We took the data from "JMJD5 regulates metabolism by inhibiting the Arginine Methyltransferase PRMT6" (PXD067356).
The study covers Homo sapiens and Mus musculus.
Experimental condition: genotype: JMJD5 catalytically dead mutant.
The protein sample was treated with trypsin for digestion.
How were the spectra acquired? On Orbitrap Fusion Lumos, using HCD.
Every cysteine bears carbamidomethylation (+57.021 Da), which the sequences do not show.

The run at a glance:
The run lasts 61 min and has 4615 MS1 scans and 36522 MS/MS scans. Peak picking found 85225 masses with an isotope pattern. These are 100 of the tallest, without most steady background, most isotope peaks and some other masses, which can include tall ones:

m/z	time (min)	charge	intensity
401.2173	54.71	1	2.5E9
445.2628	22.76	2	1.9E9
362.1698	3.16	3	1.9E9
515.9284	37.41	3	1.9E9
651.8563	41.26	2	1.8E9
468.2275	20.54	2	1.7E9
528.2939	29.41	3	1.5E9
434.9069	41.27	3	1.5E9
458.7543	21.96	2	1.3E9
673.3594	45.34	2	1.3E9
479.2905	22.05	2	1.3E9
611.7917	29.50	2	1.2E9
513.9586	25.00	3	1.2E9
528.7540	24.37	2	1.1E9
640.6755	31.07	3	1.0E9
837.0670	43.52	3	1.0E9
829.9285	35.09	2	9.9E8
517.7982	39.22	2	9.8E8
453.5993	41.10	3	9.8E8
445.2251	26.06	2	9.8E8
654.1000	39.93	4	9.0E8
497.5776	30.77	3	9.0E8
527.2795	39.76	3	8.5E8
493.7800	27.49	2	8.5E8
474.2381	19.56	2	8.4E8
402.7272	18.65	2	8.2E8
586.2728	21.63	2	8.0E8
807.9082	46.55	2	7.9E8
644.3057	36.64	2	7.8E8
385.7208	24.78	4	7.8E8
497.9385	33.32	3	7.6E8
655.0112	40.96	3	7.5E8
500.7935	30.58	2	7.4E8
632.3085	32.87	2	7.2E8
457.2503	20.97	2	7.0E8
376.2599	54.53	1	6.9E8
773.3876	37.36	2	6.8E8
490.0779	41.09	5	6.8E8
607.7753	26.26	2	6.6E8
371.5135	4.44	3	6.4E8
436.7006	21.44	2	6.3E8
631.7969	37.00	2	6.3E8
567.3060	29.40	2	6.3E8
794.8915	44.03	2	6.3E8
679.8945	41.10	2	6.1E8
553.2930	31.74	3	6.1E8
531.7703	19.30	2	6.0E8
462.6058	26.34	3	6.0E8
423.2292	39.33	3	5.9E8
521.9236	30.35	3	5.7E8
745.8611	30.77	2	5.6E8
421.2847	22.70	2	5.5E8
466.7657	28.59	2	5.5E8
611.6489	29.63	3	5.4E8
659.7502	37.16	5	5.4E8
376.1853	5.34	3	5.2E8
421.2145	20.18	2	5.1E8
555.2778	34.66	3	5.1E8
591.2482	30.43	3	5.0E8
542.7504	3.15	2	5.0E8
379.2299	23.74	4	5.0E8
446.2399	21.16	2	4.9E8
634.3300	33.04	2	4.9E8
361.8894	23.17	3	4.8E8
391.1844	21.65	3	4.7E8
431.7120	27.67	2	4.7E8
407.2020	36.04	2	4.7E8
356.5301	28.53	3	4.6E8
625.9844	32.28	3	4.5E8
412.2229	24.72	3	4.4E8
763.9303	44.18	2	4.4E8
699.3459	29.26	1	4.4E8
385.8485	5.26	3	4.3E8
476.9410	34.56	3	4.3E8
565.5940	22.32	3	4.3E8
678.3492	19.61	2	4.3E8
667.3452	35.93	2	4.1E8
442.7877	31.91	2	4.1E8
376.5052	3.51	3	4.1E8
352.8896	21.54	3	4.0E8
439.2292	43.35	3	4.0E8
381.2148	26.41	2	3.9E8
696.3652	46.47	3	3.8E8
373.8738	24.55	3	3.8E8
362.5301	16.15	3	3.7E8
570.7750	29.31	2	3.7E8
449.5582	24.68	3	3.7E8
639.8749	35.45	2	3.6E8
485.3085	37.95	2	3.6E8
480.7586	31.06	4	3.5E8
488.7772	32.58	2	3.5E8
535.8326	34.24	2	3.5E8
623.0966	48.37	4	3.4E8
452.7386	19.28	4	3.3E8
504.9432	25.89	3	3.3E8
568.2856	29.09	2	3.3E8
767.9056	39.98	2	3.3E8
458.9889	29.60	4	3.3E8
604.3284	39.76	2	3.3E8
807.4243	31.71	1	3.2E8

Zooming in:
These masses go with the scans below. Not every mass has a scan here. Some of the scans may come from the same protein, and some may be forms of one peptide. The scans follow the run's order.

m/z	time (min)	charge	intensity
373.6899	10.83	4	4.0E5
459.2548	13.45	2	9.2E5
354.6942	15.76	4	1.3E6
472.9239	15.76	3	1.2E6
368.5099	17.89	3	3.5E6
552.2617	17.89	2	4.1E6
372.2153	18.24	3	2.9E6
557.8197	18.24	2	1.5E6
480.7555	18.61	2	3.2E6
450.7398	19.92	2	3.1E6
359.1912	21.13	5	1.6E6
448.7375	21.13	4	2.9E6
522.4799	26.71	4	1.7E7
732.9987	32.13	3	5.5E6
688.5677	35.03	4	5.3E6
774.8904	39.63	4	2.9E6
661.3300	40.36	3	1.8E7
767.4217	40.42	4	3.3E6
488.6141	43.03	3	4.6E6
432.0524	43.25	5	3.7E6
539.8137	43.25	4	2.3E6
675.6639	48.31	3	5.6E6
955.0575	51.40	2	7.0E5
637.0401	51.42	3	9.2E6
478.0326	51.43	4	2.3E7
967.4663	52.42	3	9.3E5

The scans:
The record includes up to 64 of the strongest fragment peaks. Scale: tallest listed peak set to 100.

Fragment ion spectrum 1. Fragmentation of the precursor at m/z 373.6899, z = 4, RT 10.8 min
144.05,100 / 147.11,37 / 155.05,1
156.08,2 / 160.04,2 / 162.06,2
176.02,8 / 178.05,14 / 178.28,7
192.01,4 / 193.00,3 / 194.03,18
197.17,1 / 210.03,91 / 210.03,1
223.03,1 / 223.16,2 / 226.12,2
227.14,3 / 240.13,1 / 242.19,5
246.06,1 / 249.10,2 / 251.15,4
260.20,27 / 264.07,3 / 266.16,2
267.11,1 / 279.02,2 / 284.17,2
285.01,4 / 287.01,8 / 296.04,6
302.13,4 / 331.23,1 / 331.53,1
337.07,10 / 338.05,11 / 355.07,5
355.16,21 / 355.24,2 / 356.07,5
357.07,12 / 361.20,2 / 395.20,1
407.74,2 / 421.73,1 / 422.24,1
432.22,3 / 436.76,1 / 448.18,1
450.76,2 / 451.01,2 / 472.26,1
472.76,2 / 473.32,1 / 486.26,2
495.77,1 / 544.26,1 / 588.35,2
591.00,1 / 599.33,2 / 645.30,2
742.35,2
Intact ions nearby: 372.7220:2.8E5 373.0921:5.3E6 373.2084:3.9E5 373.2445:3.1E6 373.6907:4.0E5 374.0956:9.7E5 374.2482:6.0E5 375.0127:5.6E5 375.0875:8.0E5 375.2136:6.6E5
Ions assigned: y1 147.11 | y2 284.17 | y4 544.26 | y5 645.30 | y6 742.35 | b2 251.15 | y2-H2O 266.16 | y3-H2O 395.20 | b3-H2O 361.20 | a2 223.16
Candidate: HLQENKPTMEHK (good)
Protein: Kinesin-like protein KIF18A (KIF18A, Q8NI77)

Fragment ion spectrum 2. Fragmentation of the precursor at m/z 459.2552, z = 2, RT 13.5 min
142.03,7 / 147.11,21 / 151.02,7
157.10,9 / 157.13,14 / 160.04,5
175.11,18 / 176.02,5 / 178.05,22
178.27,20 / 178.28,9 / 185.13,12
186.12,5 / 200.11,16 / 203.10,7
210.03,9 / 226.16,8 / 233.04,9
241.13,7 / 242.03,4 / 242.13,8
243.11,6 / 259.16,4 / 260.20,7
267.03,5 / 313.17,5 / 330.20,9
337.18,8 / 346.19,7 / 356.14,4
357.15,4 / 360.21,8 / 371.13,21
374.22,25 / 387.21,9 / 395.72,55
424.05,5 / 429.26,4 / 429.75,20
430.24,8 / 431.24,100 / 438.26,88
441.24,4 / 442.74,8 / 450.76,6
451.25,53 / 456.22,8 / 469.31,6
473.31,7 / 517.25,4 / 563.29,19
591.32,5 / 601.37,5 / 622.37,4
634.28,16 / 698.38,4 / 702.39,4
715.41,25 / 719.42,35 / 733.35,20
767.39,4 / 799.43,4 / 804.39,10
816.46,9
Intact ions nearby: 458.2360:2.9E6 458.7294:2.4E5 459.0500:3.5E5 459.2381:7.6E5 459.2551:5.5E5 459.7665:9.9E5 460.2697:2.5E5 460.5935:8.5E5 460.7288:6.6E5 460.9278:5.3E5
Ions assigned: y1 147.11 | y2 260.20 | y4 473.31 | y5 601.37 | y6 715.41 | y7 816.46 | b2 203.10 | y6-NH3 698.38 | y7-NH3 799.43 | a2 175.11
Candidate: TTNQNVIK (good)
Protein: Kinesin-like protein KIF18A (KIF18A, Q8NI77)

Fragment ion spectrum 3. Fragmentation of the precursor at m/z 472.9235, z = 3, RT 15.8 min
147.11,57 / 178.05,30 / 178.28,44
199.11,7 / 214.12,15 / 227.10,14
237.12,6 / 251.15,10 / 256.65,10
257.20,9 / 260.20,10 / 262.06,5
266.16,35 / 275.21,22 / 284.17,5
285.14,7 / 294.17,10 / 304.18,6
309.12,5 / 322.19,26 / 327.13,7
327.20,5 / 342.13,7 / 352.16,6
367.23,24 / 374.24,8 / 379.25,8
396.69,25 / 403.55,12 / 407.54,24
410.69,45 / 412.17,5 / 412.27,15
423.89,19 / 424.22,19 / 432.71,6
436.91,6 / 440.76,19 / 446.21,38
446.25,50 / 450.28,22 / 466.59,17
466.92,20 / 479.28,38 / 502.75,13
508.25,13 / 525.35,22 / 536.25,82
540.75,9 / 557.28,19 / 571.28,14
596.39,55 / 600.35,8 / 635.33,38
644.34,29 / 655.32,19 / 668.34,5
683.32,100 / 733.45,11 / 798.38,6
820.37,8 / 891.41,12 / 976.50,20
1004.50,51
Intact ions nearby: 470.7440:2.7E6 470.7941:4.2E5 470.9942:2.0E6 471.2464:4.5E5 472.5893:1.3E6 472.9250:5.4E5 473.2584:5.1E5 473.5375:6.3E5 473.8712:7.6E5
Ions assigned: y1 147.11 | y2 275.21 | y3 412.27 | y4 525.35 | y5 596.39 | y6 733.45 | y6^2 367.23 | y7^2 440.76 | b4 536.25 | b5 683.32 | b6 820.37 | b6^2 410.69 | b7 891.41 | b7^2 446.21 | b8 1004.50 | b8^2 502.75 | b9^2 571.28 | b10^2 635.33 | y2-H2O 257.20 | a4 508.25 | a5 655.32 | a8 976.50 | precursor-H2O^3 466.59 | precursor-NH3^3 466.92 | internal LH 251.15 | internal HK 266.16 | internal FH 285.14 | internal HAL 322.19 | internal LHK 379.25 | internal ALHK 450.28
Candidate: RYSEFHALHKK picked at isotope +1 (firm)
Protein: Sorting nexin-24 (SNX24, Q9Y343)

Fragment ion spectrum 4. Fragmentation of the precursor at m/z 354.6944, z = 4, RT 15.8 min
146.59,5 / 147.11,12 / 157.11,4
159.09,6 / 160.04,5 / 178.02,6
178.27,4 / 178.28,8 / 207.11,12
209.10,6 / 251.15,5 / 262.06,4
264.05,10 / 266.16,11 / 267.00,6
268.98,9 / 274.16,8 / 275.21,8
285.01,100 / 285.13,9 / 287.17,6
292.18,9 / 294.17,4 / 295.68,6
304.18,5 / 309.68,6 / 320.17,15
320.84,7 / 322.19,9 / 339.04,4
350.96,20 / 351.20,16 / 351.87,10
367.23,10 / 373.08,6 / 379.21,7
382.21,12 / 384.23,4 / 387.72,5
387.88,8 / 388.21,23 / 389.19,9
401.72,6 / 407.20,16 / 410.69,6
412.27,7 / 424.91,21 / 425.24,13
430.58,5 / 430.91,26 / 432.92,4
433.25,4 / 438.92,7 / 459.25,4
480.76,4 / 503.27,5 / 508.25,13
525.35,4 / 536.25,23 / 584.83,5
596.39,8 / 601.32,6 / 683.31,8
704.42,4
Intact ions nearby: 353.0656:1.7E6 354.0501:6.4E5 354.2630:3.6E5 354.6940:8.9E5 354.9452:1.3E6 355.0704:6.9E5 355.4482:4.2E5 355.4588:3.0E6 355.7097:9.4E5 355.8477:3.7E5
Ions assigned: y1 147.11 | y2 275.21 | y3 412.27 | y4 525.35 | y5 596.39 | y6^2 367.23 | y7^3 294.17 | b2 320.17 | b3 407.20 | b4 536.25 | b5 683.31 | b6^2 410.69 | b3-H2O 389.19 | a2 292.18 | a3 379.21 | a4 508.25 | internal HAL 322.19 | internal HALH 459.25
Candidate: RYSEFHALHKK (firm)
Protein: Sorting nexin-24 (SNX24, Q9Y343)

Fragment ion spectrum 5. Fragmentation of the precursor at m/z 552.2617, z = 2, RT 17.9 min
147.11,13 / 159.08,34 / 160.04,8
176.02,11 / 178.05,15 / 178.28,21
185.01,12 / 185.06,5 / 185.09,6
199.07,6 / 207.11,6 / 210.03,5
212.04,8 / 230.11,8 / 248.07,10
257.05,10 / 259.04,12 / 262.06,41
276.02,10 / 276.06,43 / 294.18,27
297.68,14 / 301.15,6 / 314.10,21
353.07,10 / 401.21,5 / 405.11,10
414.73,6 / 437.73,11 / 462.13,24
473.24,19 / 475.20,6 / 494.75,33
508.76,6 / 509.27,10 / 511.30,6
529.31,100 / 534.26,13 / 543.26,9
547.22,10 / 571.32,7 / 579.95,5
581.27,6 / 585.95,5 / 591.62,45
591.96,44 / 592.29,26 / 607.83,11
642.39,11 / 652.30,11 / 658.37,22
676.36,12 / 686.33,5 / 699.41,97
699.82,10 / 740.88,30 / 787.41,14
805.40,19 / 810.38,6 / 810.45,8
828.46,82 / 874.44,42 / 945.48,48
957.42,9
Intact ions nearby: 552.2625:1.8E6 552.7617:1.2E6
Ions assigned: y1 147.11 | y4 529.31 | y5 642.39 | y6 699.41 | y7 828.46 | y7^2 414.73 | y8^2 494.75 | b2 276.06 | b3 405.11 | b4 462.13 | y4-H2O 511.30 | y7-H2O 810.45 | a2 248.07 | precursor-H2O^2 543.26
Candidate: DCEGLPREK (firm)
Protein: 5'-3' exoribonuclease 2 (XRN2, Q9H0D6)

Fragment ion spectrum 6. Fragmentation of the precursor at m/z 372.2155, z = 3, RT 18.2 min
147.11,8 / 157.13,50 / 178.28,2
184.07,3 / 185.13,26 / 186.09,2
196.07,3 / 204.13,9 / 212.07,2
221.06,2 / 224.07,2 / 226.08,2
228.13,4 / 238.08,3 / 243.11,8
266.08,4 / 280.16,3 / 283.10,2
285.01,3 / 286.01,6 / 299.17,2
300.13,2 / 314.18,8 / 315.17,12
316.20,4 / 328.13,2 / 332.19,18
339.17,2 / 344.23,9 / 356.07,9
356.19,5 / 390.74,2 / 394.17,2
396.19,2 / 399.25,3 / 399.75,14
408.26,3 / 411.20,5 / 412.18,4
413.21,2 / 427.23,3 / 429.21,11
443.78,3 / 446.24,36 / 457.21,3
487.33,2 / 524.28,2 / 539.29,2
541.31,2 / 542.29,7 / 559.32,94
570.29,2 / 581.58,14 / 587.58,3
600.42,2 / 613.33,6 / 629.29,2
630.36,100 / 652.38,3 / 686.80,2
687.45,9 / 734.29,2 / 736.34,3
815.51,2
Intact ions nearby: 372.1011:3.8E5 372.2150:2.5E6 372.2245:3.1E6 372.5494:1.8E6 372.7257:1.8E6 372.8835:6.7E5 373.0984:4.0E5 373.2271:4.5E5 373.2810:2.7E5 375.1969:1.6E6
Ions assigned: y1 147.11 | y4 487.33 | y5 600.42 | y6 687.45 | y6^2 344.23 | y7 815.51 | y7^2 408.26 | y8^2 443.78 | b3 300.13 | y7-H2O^2 399.25 | y7-NH3^2 399.75 | b2-NH3 212.07 | b3-NH3 283.10
Candidate: NNAQSIRAIK (good)
Protein: Guanine nucleotide-binding protein-like 3 (GNL3, Q9BVP2)

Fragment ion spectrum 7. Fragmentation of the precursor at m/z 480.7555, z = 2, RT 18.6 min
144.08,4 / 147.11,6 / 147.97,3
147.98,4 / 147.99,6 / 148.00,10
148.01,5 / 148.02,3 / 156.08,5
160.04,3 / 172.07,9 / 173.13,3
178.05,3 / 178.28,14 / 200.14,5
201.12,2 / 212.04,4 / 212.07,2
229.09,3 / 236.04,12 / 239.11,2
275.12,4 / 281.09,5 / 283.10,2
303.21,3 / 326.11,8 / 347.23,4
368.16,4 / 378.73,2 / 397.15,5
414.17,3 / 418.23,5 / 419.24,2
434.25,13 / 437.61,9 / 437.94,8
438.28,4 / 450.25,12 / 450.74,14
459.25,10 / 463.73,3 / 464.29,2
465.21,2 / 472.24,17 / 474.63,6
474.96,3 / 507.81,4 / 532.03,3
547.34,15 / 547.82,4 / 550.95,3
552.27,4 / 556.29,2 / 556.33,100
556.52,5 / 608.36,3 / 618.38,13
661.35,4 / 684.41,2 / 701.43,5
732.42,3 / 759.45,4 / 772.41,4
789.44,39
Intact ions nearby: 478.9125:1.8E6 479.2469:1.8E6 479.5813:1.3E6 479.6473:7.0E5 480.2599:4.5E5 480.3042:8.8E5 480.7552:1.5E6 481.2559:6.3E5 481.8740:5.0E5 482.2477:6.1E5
Ions assigned: y1 147.11 | y2 303.21 | y3 434.25 | y4 547.34 | y5 618.38 | y6 732.42 | y7 789.44 | b1 172.07 | b2 229.09 | b4 414.17 | y7-NH3 772.41 | b2-NH3 212.07 | b3-NH3 326.11 | b4-NH3 397.15 | a1 144.08 | precursor-NH3^2 472.24
Candidate: (+43.01)-QGNAIMRK (fair)
Protein: Nuclear pore complex protein Nup107 (NUP107, P57740), if the peptide is right

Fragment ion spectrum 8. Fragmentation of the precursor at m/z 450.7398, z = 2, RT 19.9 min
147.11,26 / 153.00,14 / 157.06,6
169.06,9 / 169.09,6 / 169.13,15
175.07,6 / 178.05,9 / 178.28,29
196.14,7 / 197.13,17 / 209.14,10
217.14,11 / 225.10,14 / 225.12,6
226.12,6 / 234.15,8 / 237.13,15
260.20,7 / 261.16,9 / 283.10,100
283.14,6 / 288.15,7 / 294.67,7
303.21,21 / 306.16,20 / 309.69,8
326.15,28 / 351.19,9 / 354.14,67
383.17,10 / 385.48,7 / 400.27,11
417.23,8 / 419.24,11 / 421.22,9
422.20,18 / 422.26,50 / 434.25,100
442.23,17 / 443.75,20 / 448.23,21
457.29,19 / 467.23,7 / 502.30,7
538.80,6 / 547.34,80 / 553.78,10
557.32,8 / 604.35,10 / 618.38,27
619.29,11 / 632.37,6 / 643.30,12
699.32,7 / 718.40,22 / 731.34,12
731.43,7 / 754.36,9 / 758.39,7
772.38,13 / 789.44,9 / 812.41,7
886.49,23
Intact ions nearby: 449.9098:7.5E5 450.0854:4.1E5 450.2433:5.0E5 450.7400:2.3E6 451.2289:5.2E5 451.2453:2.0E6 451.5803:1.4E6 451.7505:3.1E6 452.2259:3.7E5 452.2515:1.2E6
Ions assigned: y1 147.11 | y2 303.21 | y3 434.25 | y4 547.34 | y5 618.38 | y5^2 309.69 | y7 789.44 | b2 169.06 | b3 283.10 | b4 354.14 | b5 467.23 | b7 754.36 | y3-NH3 417.23 | a4 326.15 | precursor-NH3^2 442.23 | internal MR 288.15
Candidate: (-17.03)-QGNAIMRK (firm)
Protein: Nuclear pore complex protein Nup107 (NUP107, P57740)

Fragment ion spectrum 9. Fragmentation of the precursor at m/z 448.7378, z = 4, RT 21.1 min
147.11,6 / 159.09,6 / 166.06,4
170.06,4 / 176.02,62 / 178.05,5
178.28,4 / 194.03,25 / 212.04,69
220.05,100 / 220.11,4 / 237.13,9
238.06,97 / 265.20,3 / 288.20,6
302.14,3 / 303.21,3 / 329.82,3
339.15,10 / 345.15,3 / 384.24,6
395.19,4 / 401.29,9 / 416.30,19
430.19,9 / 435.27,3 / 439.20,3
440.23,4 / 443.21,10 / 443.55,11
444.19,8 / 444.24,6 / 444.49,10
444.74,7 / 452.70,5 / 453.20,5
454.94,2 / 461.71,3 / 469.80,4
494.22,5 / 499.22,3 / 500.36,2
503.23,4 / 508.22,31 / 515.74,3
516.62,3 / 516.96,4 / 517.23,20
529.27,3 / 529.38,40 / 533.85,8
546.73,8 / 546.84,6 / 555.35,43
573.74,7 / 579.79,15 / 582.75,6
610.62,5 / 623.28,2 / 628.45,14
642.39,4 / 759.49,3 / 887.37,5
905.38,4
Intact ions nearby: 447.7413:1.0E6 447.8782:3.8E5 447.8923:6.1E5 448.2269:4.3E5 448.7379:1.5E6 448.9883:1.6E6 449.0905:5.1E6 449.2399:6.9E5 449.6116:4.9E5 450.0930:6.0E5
Ions assigned: y1 147.11 | y2 303.21 | y3 416.30 | y4 529.38 | y4^2 265.20 | y5 628.45 | y6 759.49 | y12^3 516.62 | b7 905.38 | b7^2 453.20 | b8^2 517.23 | b8^3 345.15 | b9^2 582.75 | b7-H2O 887.37 | b7-H2O^2 444.19 | b8-H2O^2 508.22 | b9-H2O^2 573.74 | b10-H2O^2 623.28 | precursor-H2O^4 444.24 | precursor-NH3^4 444.49 | precursor-NH3^4+i 444.74 | y12^3+i 516.96
Candidate: EDHERTHQMVLLRK (firm)
Protein: Nuclear pore complex protein Nup107 (NUP107, P57740)

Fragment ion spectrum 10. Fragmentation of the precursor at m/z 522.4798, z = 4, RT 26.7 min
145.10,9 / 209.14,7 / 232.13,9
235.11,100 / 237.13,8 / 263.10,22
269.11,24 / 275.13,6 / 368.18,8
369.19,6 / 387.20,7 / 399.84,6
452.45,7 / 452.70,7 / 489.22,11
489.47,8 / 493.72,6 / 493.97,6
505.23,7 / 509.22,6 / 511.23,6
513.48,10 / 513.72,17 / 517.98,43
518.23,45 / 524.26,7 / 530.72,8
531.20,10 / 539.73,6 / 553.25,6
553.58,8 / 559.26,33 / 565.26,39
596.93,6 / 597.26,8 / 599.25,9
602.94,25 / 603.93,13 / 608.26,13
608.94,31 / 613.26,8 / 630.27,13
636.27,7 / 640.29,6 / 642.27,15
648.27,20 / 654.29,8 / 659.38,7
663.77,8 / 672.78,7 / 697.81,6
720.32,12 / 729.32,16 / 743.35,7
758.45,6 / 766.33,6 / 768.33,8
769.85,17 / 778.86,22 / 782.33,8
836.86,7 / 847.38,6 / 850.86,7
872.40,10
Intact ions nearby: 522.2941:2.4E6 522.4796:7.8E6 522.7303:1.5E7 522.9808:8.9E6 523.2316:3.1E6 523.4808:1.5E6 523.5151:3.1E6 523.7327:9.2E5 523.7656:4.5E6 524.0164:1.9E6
Ions assigned: -
Candidate: no reliable match

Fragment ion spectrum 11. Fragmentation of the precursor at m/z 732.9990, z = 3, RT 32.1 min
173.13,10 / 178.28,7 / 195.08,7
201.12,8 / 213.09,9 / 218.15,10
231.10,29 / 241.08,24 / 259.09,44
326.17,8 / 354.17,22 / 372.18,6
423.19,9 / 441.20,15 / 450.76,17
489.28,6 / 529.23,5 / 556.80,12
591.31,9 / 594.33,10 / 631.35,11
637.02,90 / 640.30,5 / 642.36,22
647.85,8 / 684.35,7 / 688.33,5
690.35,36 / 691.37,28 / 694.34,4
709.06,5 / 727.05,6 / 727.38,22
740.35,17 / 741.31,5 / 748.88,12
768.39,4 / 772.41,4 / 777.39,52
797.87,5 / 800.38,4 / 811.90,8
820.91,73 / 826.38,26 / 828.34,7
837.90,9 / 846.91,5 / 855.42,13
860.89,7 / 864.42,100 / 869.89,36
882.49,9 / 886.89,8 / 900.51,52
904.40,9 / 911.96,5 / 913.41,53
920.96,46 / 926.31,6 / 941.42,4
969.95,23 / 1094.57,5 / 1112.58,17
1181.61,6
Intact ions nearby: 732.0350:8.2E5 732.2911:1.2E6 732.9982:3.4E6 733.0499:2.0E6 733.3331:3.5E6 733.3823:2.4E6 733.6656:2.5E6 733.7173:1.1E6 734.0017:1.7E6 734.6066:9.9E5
Ions assigned: -
Candidate: no reliable match

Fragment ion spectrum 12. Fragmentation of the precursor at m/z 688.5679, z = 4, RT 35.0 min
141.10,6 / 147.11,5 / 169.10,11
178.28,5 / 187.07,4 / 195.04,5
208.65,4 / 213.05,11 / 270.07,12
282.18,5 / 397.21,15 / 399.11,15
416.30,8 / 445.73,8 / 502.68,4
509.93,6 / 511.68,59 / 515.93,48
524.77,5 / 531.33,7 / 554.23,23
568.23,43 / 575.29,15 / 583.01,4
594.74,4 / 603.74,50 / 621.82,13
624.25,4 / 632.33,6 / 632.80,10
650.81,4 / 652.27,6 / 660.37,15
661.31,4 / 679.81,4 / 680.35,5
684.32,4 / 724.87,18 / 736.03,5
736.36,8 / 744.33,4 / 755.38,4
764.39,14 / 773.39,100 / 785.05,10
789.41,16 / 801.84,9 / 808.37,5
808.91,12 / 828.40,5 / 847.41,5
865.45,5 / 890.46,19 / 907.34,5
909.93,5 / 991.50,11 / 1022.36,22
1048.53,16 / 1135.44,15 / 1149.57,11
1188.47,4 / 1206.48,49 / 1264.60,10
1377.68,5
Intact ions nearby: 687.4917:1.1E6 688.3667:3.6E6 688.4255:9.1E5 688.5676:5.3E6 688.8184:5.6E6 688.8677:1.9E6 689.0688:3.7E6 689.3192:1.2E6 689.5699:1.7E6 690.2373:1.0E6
Ions assigned: y1 147.11 | y3 416.30 | y3^2 208.65 | y4 531.33 | y5 660.37 | y6 789.41 | y7 890.46 | y7^2 445.73 | y8 991.50 | y9 1048.53 | y9^2 524.77 | y10 1149.57 | y10^2 575.29 | y11 1264.60 | y11^2 632.80 | y12 1377.68 | y13^2 724.87 | y14^2 773.39 | y14^3 515.93 | y15^2 808.91 | y16^2 865.45 | y20^3 736.03 | y21^3 785.05 | b2 213.05 | b3 270.07 | b4 399.11 | b8 907.34 | b9 1022.36 | b9^2 511.68 | b10 1135.44 | b10^2 568.23 | b11 1206.48 | b11^2 603.74 | b12^2 652.27 | b14^2 744.33 | b15^2 801.84 | y12-H2O^2 680.35 | y14-H2O^2 764.39 | b2-H2O 195.04 | b9-H2O^2 502.68 | b11-H2O 1188.47 | b11-H2O^2 594.74 | internal AP-CO 141.10 | internal AP 169.10 | internal GE 187.07 | internal LAP 282.18 | internal DLAP 397.21 | y20^3+i 736.36
Candidate: DN(-17.03)GEFSHHDLAPALDTGTTEEDRLK (fair)
Protein: Nuclear pore complex protein Nup107 (NUP107, P57740), if the peptide is right

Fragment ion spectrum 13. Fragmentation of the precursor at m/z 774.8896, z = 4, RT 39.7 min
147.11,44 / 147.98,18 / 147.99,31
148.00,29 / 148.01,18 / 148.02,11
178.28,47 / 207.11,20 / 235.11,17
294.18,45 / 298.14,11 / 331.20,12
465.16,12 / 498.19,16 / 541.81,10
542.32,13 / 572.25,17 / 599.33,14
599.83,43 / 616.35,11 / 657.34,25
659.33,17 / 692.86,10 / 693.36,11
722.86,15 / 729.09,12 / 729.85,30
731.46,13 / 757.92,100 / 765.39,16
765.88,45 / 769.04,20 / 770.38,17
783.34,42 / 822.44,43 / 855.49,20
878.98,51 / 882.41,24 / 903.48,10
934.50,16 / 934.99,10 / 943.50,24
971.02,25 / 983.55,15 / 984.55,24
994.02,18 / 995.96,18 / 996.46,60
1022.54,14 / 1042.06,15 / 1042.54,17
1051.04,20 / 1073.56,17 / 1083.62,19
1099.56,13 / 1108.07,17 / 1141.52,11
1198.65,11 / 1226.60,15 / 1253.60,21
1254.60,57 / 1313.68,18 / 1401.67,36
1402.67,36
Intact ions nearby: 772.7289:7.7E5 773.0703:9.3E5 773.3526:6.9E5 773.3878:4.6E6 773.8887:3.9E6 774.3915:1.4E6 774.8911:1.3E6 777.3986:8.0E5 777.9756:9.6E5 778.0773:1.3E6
Ions assigned: y1 147.11 | y12^2 757.92 | y13^2 822.44 | y14^2 878.98 | y15^2 943.50 | y16^2 994.02 | y17^2 1022.54 | y18^2 1051.04 | y19^2 1108.07 | b4 572.25 | b6 783.34 | b7 882.41 | b8 996.46 | y15-H2O^2 934.50 | y15-NH3^2 934.99 | y18-NH3^2 1042.54 | y19-NH3^2 1099.56
Candidate: (+43.01)-LYHDPNVNGGTELEPVEGNPYRRIWK (speculative)
Protein: Nuclear pore complex protein Nup107 (NUP107, P57740), if the peptide is right

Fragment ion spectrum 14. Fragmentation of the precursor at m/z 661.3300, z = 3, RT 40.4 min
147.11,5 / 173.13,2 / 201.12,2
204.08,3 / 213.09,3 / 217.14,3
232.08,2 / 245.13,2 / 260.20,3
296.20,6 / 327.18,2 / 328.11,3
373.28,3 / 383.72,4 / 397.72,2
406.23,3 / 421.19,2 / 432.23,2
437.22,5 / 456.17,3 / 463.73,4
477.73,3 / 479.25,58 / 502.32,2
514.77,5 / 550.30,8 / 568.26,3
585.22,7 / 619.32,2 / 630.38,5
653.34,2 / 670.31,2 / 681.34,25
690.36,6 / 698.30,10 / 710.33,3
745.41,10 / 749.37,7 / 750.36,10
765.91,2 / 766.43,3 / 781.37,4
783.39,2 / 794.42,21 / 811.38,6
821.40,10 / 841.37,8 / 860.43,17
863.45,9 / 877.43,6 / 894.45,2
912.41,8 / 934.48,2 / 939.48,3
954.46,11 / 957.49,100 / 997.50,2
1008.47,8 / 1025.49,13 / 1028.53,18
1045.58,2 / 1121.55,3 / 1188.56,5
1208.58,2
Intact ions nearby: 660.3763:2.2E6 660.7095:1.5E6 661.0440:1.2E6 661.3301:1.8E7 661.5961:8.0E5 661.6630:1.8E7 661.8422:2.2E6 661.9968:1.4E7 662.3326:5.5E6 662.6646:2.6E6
Ions assigned: y1 147.11 | y2 260.20 | y3 373.28 | y4 502.32 | y5 630.38 | y6 745.41 | y7 860.43 | y8 957.49 | y8^2 479.25 | y9 1028.53 | y9^2 514.77 | y10 1188.56 | b4 437.22 | b5 550.30 | b6 681.34 | b7 794.42 | b7^2 397.72 | b8 954.46 | b8^2 477.73 | b9 1025.49 | y8-H2O 939.48 | a6 653.34 | a7 766.43 | a9 997.50 | internal CA-CO 204.08 | internal PD 213.09 | internal LM-CO 217.14 | internal CA 232.08 | internal LM 245.13 | internal PDD 328.11 | internal PDDQ 456.17 | internal PDDQE 585.22 | internal PDDQEL 698.30
Candidate: LGHELMLCAPDDQELLK (firm)
Protein: HAUS augmin-like complex subunit 7 (HAUS7, Q99871)
Likely interfering peptide: LSLMQSLDDATK (2+, m/z 661.33): b2 201.12 | y7 749.37 | y8 877.43 | y9 1008.47 | y10 1121.55 | y11 1208.58

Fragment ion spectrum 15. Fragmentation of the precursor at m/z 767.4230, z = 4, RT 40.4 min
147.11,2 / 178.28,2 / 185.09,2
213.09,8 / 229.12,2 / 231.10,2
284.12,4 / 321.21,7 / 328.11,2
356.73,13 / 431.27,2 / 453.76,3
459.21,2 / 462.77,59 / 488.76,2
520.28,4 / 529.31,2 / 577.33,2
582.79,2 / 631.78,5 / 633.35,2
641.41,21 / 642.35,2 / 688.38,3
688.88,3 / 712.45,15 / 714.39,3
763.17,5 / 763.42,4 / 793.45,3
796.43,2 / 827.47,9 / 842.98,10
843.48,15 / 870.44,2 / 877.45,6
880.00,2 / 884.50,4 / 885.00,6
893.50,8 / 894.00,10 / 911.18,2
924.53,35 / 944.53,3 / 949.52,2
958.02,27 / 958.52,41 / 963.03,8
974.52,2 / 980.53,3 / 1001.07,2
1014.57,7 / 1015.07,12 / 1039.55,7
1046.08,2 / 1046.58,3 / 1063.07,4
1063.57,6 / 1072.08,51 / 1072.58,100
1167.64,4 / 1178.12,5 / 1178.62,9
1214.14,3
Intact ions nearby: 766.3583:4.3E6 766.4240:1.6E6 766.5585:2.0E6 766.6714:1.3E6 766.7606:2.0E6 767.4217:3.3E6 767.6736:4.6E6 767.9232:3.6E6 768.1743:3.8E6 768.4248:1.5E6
Ions assigned: y1 147.11 | y3 431.27 | y5 641.41 | y5^2 321.21 | y6 712.45 | y6^2 356.73 | y7 827.47 | y8 924.53 | y8^2 462.77 | y9 1039.55 | y9^2 520.28 | y19^2 1046.08 | b6 714.39 | b7 877.45 | b8^2 488.76 | b12^2 688.38 | b14^2 793.45 | b15^2 842.98 | b16^2 893.50 | b17^2 958.02 | b18^2 1014.57 | b19^2 1072.08 | b21^2 1178.12 | y8-H2O^2 453.76 | b16-H2O^2 884.50 | b17-NH3^2 949.52 | b19-H2O^2 1063.07 | b19-NH3^2 1063.57 | precursor-NH3^4 763.17 | internal DP-CO 185.09 | internal DP 213.09 | internal LD 229.12 | internal TE 231.10 | internal PDA 284.12 | internal DPD 328.11 | internal TELD 459.21 | b12^2+i 688.88 | precursor-NH3^4+i 763.42 | b15^2+i 843.48 | b16-H2O^2+i 885.00 | b16^2+i 894.00 | b17^2+i 958.52 | b18^2+i 1015.07 | y19^2+i 1046.58 | b19^2+i 1072.58 | b21^2+i 1178.62
Candidate: QRQLTSYVGSVRPLVTELDPDAPIRQK (firm)
Protein: Nuclear pore complex protein Nup107 (NUP107, P57740)

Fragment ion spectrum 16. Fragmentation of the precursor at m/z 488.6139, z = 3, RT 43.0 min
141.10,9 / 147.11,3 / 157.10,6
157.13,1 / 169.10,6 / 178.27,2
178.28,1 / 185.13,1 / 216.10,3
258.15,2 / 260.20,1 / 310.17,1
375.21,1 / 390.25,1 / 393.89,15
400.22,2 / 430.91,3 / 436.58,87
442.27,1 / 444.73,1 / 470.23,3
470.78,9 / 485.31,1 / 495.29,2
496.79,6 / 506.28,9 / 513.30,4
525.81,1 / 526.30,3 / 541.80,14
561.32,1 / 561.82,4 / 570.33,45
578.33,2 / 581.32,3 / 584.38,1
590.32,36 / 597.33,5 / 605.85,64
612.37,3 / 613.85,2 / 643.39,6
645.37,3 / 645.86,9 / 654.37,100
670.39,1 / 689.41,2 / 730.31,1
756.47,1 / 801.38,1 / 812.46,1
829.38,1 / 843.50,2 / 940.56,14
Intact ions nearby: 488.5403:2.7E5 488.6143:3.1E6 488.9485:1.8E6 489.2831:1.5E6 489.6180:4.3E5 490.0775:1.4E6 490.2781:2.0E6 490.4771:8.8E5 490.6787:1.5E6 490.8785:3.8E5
Ions assigned: y1 147.11 | y3 390.25 | y5 689.41 | y7^2 496.79 | y8^2 570.33 | y9^2 605.85 | y10^2 654.37 | y10^3 436.58 | b2 157.10 | b10^2 581.32 | y8-H2O^2 561.32 | y8-NH3^2 561.82 | y9-NH3^2 597.33 | y10-H2O^2 645.37 | y10-NH3^2 645.86 | internal PA-CO 141.10 | internal PA 169.10
Candidate: GVPAFFRWLSRK (firm)
Protein: 5'-3' exoribonuclease 2 (XRN2, Q9H0D6)

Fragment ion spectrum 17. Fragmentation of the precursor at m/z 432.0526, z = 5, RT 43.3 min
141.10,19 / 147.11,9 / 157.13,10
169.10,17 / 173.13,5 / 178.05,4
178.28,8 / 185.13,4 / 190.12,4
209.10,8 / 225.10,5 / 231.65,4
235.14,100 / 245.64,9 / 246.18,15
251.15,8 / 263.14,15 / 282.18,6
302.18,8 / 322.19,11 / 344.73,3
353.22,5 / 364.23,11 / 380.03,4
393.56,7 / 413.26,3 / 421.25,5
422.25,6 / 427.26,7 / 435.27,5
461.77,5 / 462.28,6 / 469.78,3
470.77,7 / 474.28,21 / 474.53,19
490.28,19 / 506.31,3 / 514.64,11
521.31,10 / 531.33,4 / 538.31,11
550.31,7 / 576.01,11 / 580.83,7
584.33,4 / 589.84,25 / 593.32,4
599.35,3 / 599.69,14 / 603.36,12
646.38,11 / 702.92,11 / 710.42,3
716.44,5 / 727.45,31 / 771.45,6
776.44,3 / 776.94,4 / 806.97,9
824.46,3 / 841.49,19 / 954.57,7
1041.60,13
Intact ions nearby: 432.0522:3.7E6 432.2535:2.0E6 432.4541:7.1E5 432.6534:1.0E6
Ions assigned: y1 147.11 | y2 246.18 | y4 531.33 | y6 727.45 | y6^2 364.23 | y7 841.49 | y7^2 421.25 | y8 954.57 | y9 1041.60 | y9^2 521.31 | y10^2 589.84 | y10^3 393.56 | y11^2 646.38 | y12^2 702.92 | y13^2 771.45 | y13^3 514.64 | y14^2 806.97 | y14^3 538.31 | y15^3 576.01 | y16^3 599.69 | b2 263.14 | y6-NH3 710.42 | y7-NH3 824.46 | y10-H2O^2 580.83 | a2 235.14 | internal PA-CO 141.10 | internal AI-CO 157.13 | internal PA 169.10 | internal AI 185.13 | internal AH 209.10 | internal HS 225.10 | internal HL 251.15 | internal PAI 282.18 | internal IAH 322.19 | internal PAIA 353.22 | internal IAHL 435.27 | internal PAIAH 490.28 | internal PAIAHL 603.36
Candidate: YVPAIAHLIHSLNPVREVK (firm)
Protein: Probable serine carboxypeptidase CPVL (CPVL, Q9H3G5)

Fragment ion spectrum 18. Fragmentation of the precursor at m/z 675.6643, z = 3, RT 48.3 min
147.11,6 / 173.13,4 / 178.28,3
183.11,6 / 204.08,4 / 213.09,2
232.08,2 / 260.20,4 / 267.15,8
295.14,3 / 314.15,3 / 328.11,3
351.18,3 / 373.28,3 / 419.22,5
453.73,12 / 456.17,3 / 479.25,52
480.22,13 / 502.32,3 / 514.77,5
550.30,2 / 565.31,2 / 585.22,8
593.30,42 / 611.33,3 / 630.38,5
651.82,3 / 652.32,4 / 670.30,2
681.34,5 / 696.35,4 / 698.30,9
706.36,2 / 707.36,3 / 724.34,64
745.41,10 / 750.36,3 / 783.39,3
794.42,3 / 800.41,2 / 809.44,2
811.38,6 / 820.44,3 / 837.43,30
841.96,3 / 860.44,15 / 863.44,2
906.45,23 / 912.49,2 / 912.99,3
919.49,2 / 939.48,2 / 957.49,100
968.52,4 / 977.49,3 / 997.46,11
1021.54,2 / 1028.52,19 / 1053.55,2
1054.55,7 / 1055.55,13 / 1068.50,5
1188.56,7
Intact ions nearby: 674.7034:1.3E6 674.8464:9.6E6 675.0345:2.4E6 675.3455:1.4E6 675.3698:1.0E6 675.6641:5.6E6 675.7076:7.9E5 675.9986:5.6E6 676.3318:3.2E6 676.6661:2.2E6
Against scan 14, this peptide measures about 43.00 Da heavier. Recurring here: scan 14's y5, y6, y7, y8, y8^2, y9, y9^2 and y10. Shifted by that mass, divided by the ion's charge: that scan's b4 to 480.22, b5 to 593.30, b6 to 724.34, b7 to 837.43, b7^2 to 419.22.
Ions assigned: y1 147.11 | y2 260.20 | y3 373.28 | y4 502.32 | y5 630.38 | y6 745.41 | y7 860.44 | y8 957.49 | y8^2 479.25 | y9 1028.52 | y9^2 514.77 | y10 1188.56 | b3 351.18 | b4 480.22 | b5 593.30 | b6 724.34 | b7 837.43 | b7^2 419.22 | b8 997.46 | b9 1068.50 | b12^2 698.30 | y8-H2O 939.48 | a5 565.31 | a6 696.35 | a7 809.44 | internal CA-CO 204.08 | internal PD 213.09 | internal CA 232.08 | internal PDD 328.11 | internal PDDQ 456.17 | internal PDDQE 585.22
Candidate: (+43.01)-LGHELMLCAPDDQELLK (good)
Protein: HAUS augmin-like complex subunit 7 (HAUS7, Q99871)

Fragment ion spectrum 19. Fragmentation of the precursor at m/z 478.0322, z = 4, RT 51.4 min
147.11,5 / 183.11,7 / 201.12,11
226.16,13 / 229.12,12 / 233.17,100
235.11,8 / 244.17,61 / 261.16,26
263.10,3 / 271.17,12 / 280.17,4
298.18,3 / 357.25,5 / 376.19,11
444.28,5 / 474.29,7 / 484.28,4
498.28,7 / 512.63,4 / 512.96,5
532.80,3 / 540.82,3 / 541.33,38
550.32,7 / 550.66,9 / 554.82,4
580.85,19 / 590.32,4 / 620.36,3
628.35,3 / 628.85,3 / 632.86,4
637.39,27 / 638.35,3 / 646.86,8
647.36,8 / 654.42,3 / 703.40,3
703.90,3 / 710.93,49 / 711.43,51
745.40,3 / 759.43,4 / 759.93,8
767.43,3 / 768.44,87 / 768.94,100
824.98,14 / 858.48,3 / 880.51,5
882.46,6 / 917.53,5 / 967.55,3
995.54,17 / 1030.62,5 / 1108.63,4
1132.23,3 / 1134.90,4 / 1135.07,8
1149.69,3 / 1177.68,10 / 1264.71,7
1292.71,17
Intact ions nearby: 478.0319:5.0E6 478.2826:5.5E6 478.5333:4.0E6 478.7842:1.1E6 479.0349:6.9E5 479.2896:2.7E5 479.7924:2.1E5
Ions assigned: y1 147.11 | y2 244.17 | y3 357.25 | y4 444.28 | y5 541.33 | y5^2 271.17 | y6 654.42 | y8^2 474.29 | y10^2 580.85 | y11^2 637.39 | y12^2 710.93 | y13^2 768.44 | y13^3 512.63 | y14^2 824.98 | y14^3 550.32 | b2 261.16 | b10^2 628.35 | y2-H2O 226.16 | y13-H2O^2 759.43 | y13-NH3^2 759.93 | a2 233.17 | internal SL-H2O 183.11 | internal SL 201.12 | internal LD 229.12 | internal DF-CO 235.11 | internal DF 263.10 | internal LPS-H2O 280.17 | internal LPS 298.18 | internal FLD 376.19 | y13^3+i 512.96 | y14^3+i 550.66 | b10^2+i 628.85 | y12^2+i 711.43 | y13^2+i 768.94
Candidate: LFLDFLNVRHLPSLPK (firm)
Protein: Sorting nexin-24 (SNX24, Q9Y343)

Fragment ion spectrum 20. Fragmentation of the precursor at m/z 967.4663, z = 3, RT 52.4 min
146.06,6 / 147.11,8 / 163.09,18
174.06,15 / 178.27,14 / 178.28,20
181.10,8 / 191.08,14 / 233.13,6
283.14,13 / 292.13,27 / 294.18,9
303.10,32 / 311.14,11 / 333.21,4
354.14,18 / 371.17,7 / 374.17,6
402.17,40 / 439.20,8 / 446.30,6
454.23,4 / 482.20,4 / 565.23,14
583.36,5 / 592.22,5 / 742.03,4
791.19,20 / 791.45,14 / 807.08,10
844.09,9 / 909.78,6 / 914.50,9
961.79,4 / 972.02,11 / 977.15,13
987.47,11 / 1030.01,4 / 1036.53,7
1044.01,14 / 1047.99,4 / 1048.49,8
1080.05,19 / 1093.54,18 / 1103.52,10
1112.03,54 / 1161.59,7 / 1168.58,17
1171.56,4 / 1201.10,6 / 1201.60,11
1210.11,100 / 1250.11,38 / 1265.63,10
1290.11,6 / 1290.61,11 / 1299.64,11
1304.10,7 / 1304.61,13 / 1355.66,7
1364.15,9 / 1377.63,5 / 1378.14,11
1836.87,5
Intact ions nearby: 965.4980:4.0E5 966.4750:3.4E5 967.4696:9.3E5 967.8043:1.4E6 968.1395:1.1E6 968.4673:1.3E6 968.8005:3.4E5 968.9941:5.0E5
Ions assigned: y1 147.11 | y2 294.18 | y18^2 1112.03 | y19^2 1168.58 | y20^2 1250.11 | y21^2 1299.64 | y22^2 1364.15 | y22^3 909.78 | b1 174.06 | b2 303.10 | b3 402.17 | b4 565.23 | b21^2 1304.10 | b22^2 1377.63 | y18-NH3^2 1103.52 | y22-NH3^2 1355.66 | a1 146.06 | a3 374.17 | precursor-NH3^3 961.79 | b21^2+i 1304.61 | b22^2+i 1378.14
Candidate: (+42.01)-MEVYIPSFRYEESDLERGYTVFK (good)
Protein: Sorting nexin-24 (SNX24, Q9Y343)

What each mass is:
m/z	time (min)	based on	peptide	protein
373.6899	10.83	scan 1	HLQENKPTMEHK	KIF18A
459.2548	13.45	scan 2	TTNQNVIK	KIF18A
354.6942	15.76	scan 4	RYSEFHALHKK	SNX24
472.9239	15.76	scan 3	RYSEFHALHKK picked at isotope +1	SNX24
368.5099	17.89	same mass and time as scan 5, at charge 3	DCEGLPREK	XRN2
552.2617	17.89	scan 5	DCEGLPREK	XRN2
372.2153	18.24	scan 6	NNAQSIRAIK	GNL3
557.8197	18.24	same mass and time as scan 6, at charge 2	NNAQSIRAIK	GNL3
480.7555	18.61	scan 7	(+43.01)-QGNAIMRK (uncertain)	NUP107, if the peptide is right
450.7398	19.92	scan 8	(-17.03)-QGNAIMRK	NUP107
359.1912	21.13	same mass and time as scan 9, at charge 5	EDHERTHQMVLLRK	NUP107
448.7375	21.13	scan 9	EDHERTHQMVLLRK	NUP107
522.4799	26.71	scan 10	not assigned	-
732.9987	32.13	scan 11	not assigned	-
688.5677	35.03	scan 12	DN(-17.03)GEFSHHDLAPALDTGTTEEDRLK (uncertain)	NUP107, if the peptide is right
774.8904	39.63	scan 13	(+43.01)-LYHDPNVNGGTELEPVEGNPYRRIWK (only a guess)	NUP107, if the peptide is right
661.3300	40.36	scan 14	LGHELMLCAPDDQELLK	HAUS7
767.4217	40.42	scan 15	QRQLTSYVGSVRPLVTELDPDAPIRQK	NUP107
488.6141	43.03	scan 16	GVPAFFRWLSRK	XRN2
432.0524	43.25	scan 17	YVPAIAHLIHSLNPVREVK	CPVL
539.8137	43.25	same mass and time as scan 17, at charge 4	YVPAIAHLIHSLNPVREVK	CPVL
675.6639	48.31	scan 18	(+43.01)-LGHELMLCAPDDQELLK	HAUS7
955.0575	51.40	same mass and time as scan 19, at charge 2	LFLDFLNVRHLPSLPK	SNX24
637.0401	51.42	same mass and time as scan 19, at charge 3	LFLDFLNVRHLPSLPK	SNX24
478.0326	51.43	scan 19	LFLDFLNVRHLPSLPK	SNX24
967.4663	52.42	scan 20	(+42.01)-MEVYIPSFRYEESDLERGYTVFK	SNX24

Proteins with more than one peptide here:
- Scans 1 and 2: 2 peptides of Kinesin-like protein KIF18A (KIF18A, Q8NI77). These scans cover residues 59-66 and 863-874 of its 898 residues.
- Scans 3, 4, 19 and 20: 3 peptides of Sorting nexin-24 (SNX24, Q9Y343). These scans cover residues 1-23, 38-48 and 95-110 of its 169 residues.
- Scans 5 and 16: 2 peptides of 5'-3' exoribonuclease 2 (XRN2, Q9H0D6). These scans cover residues 2-13 and 275-283 of its 950 residues.
- Scans 8, 9 and 15: 3 peptides of Nuclear pore complex protein Nup107 (NUP107, P57740). These scans cover residues 306-332, 691-698 and 838-851 of its 925 residues. Scans 7, 12 and 13 may belong here too.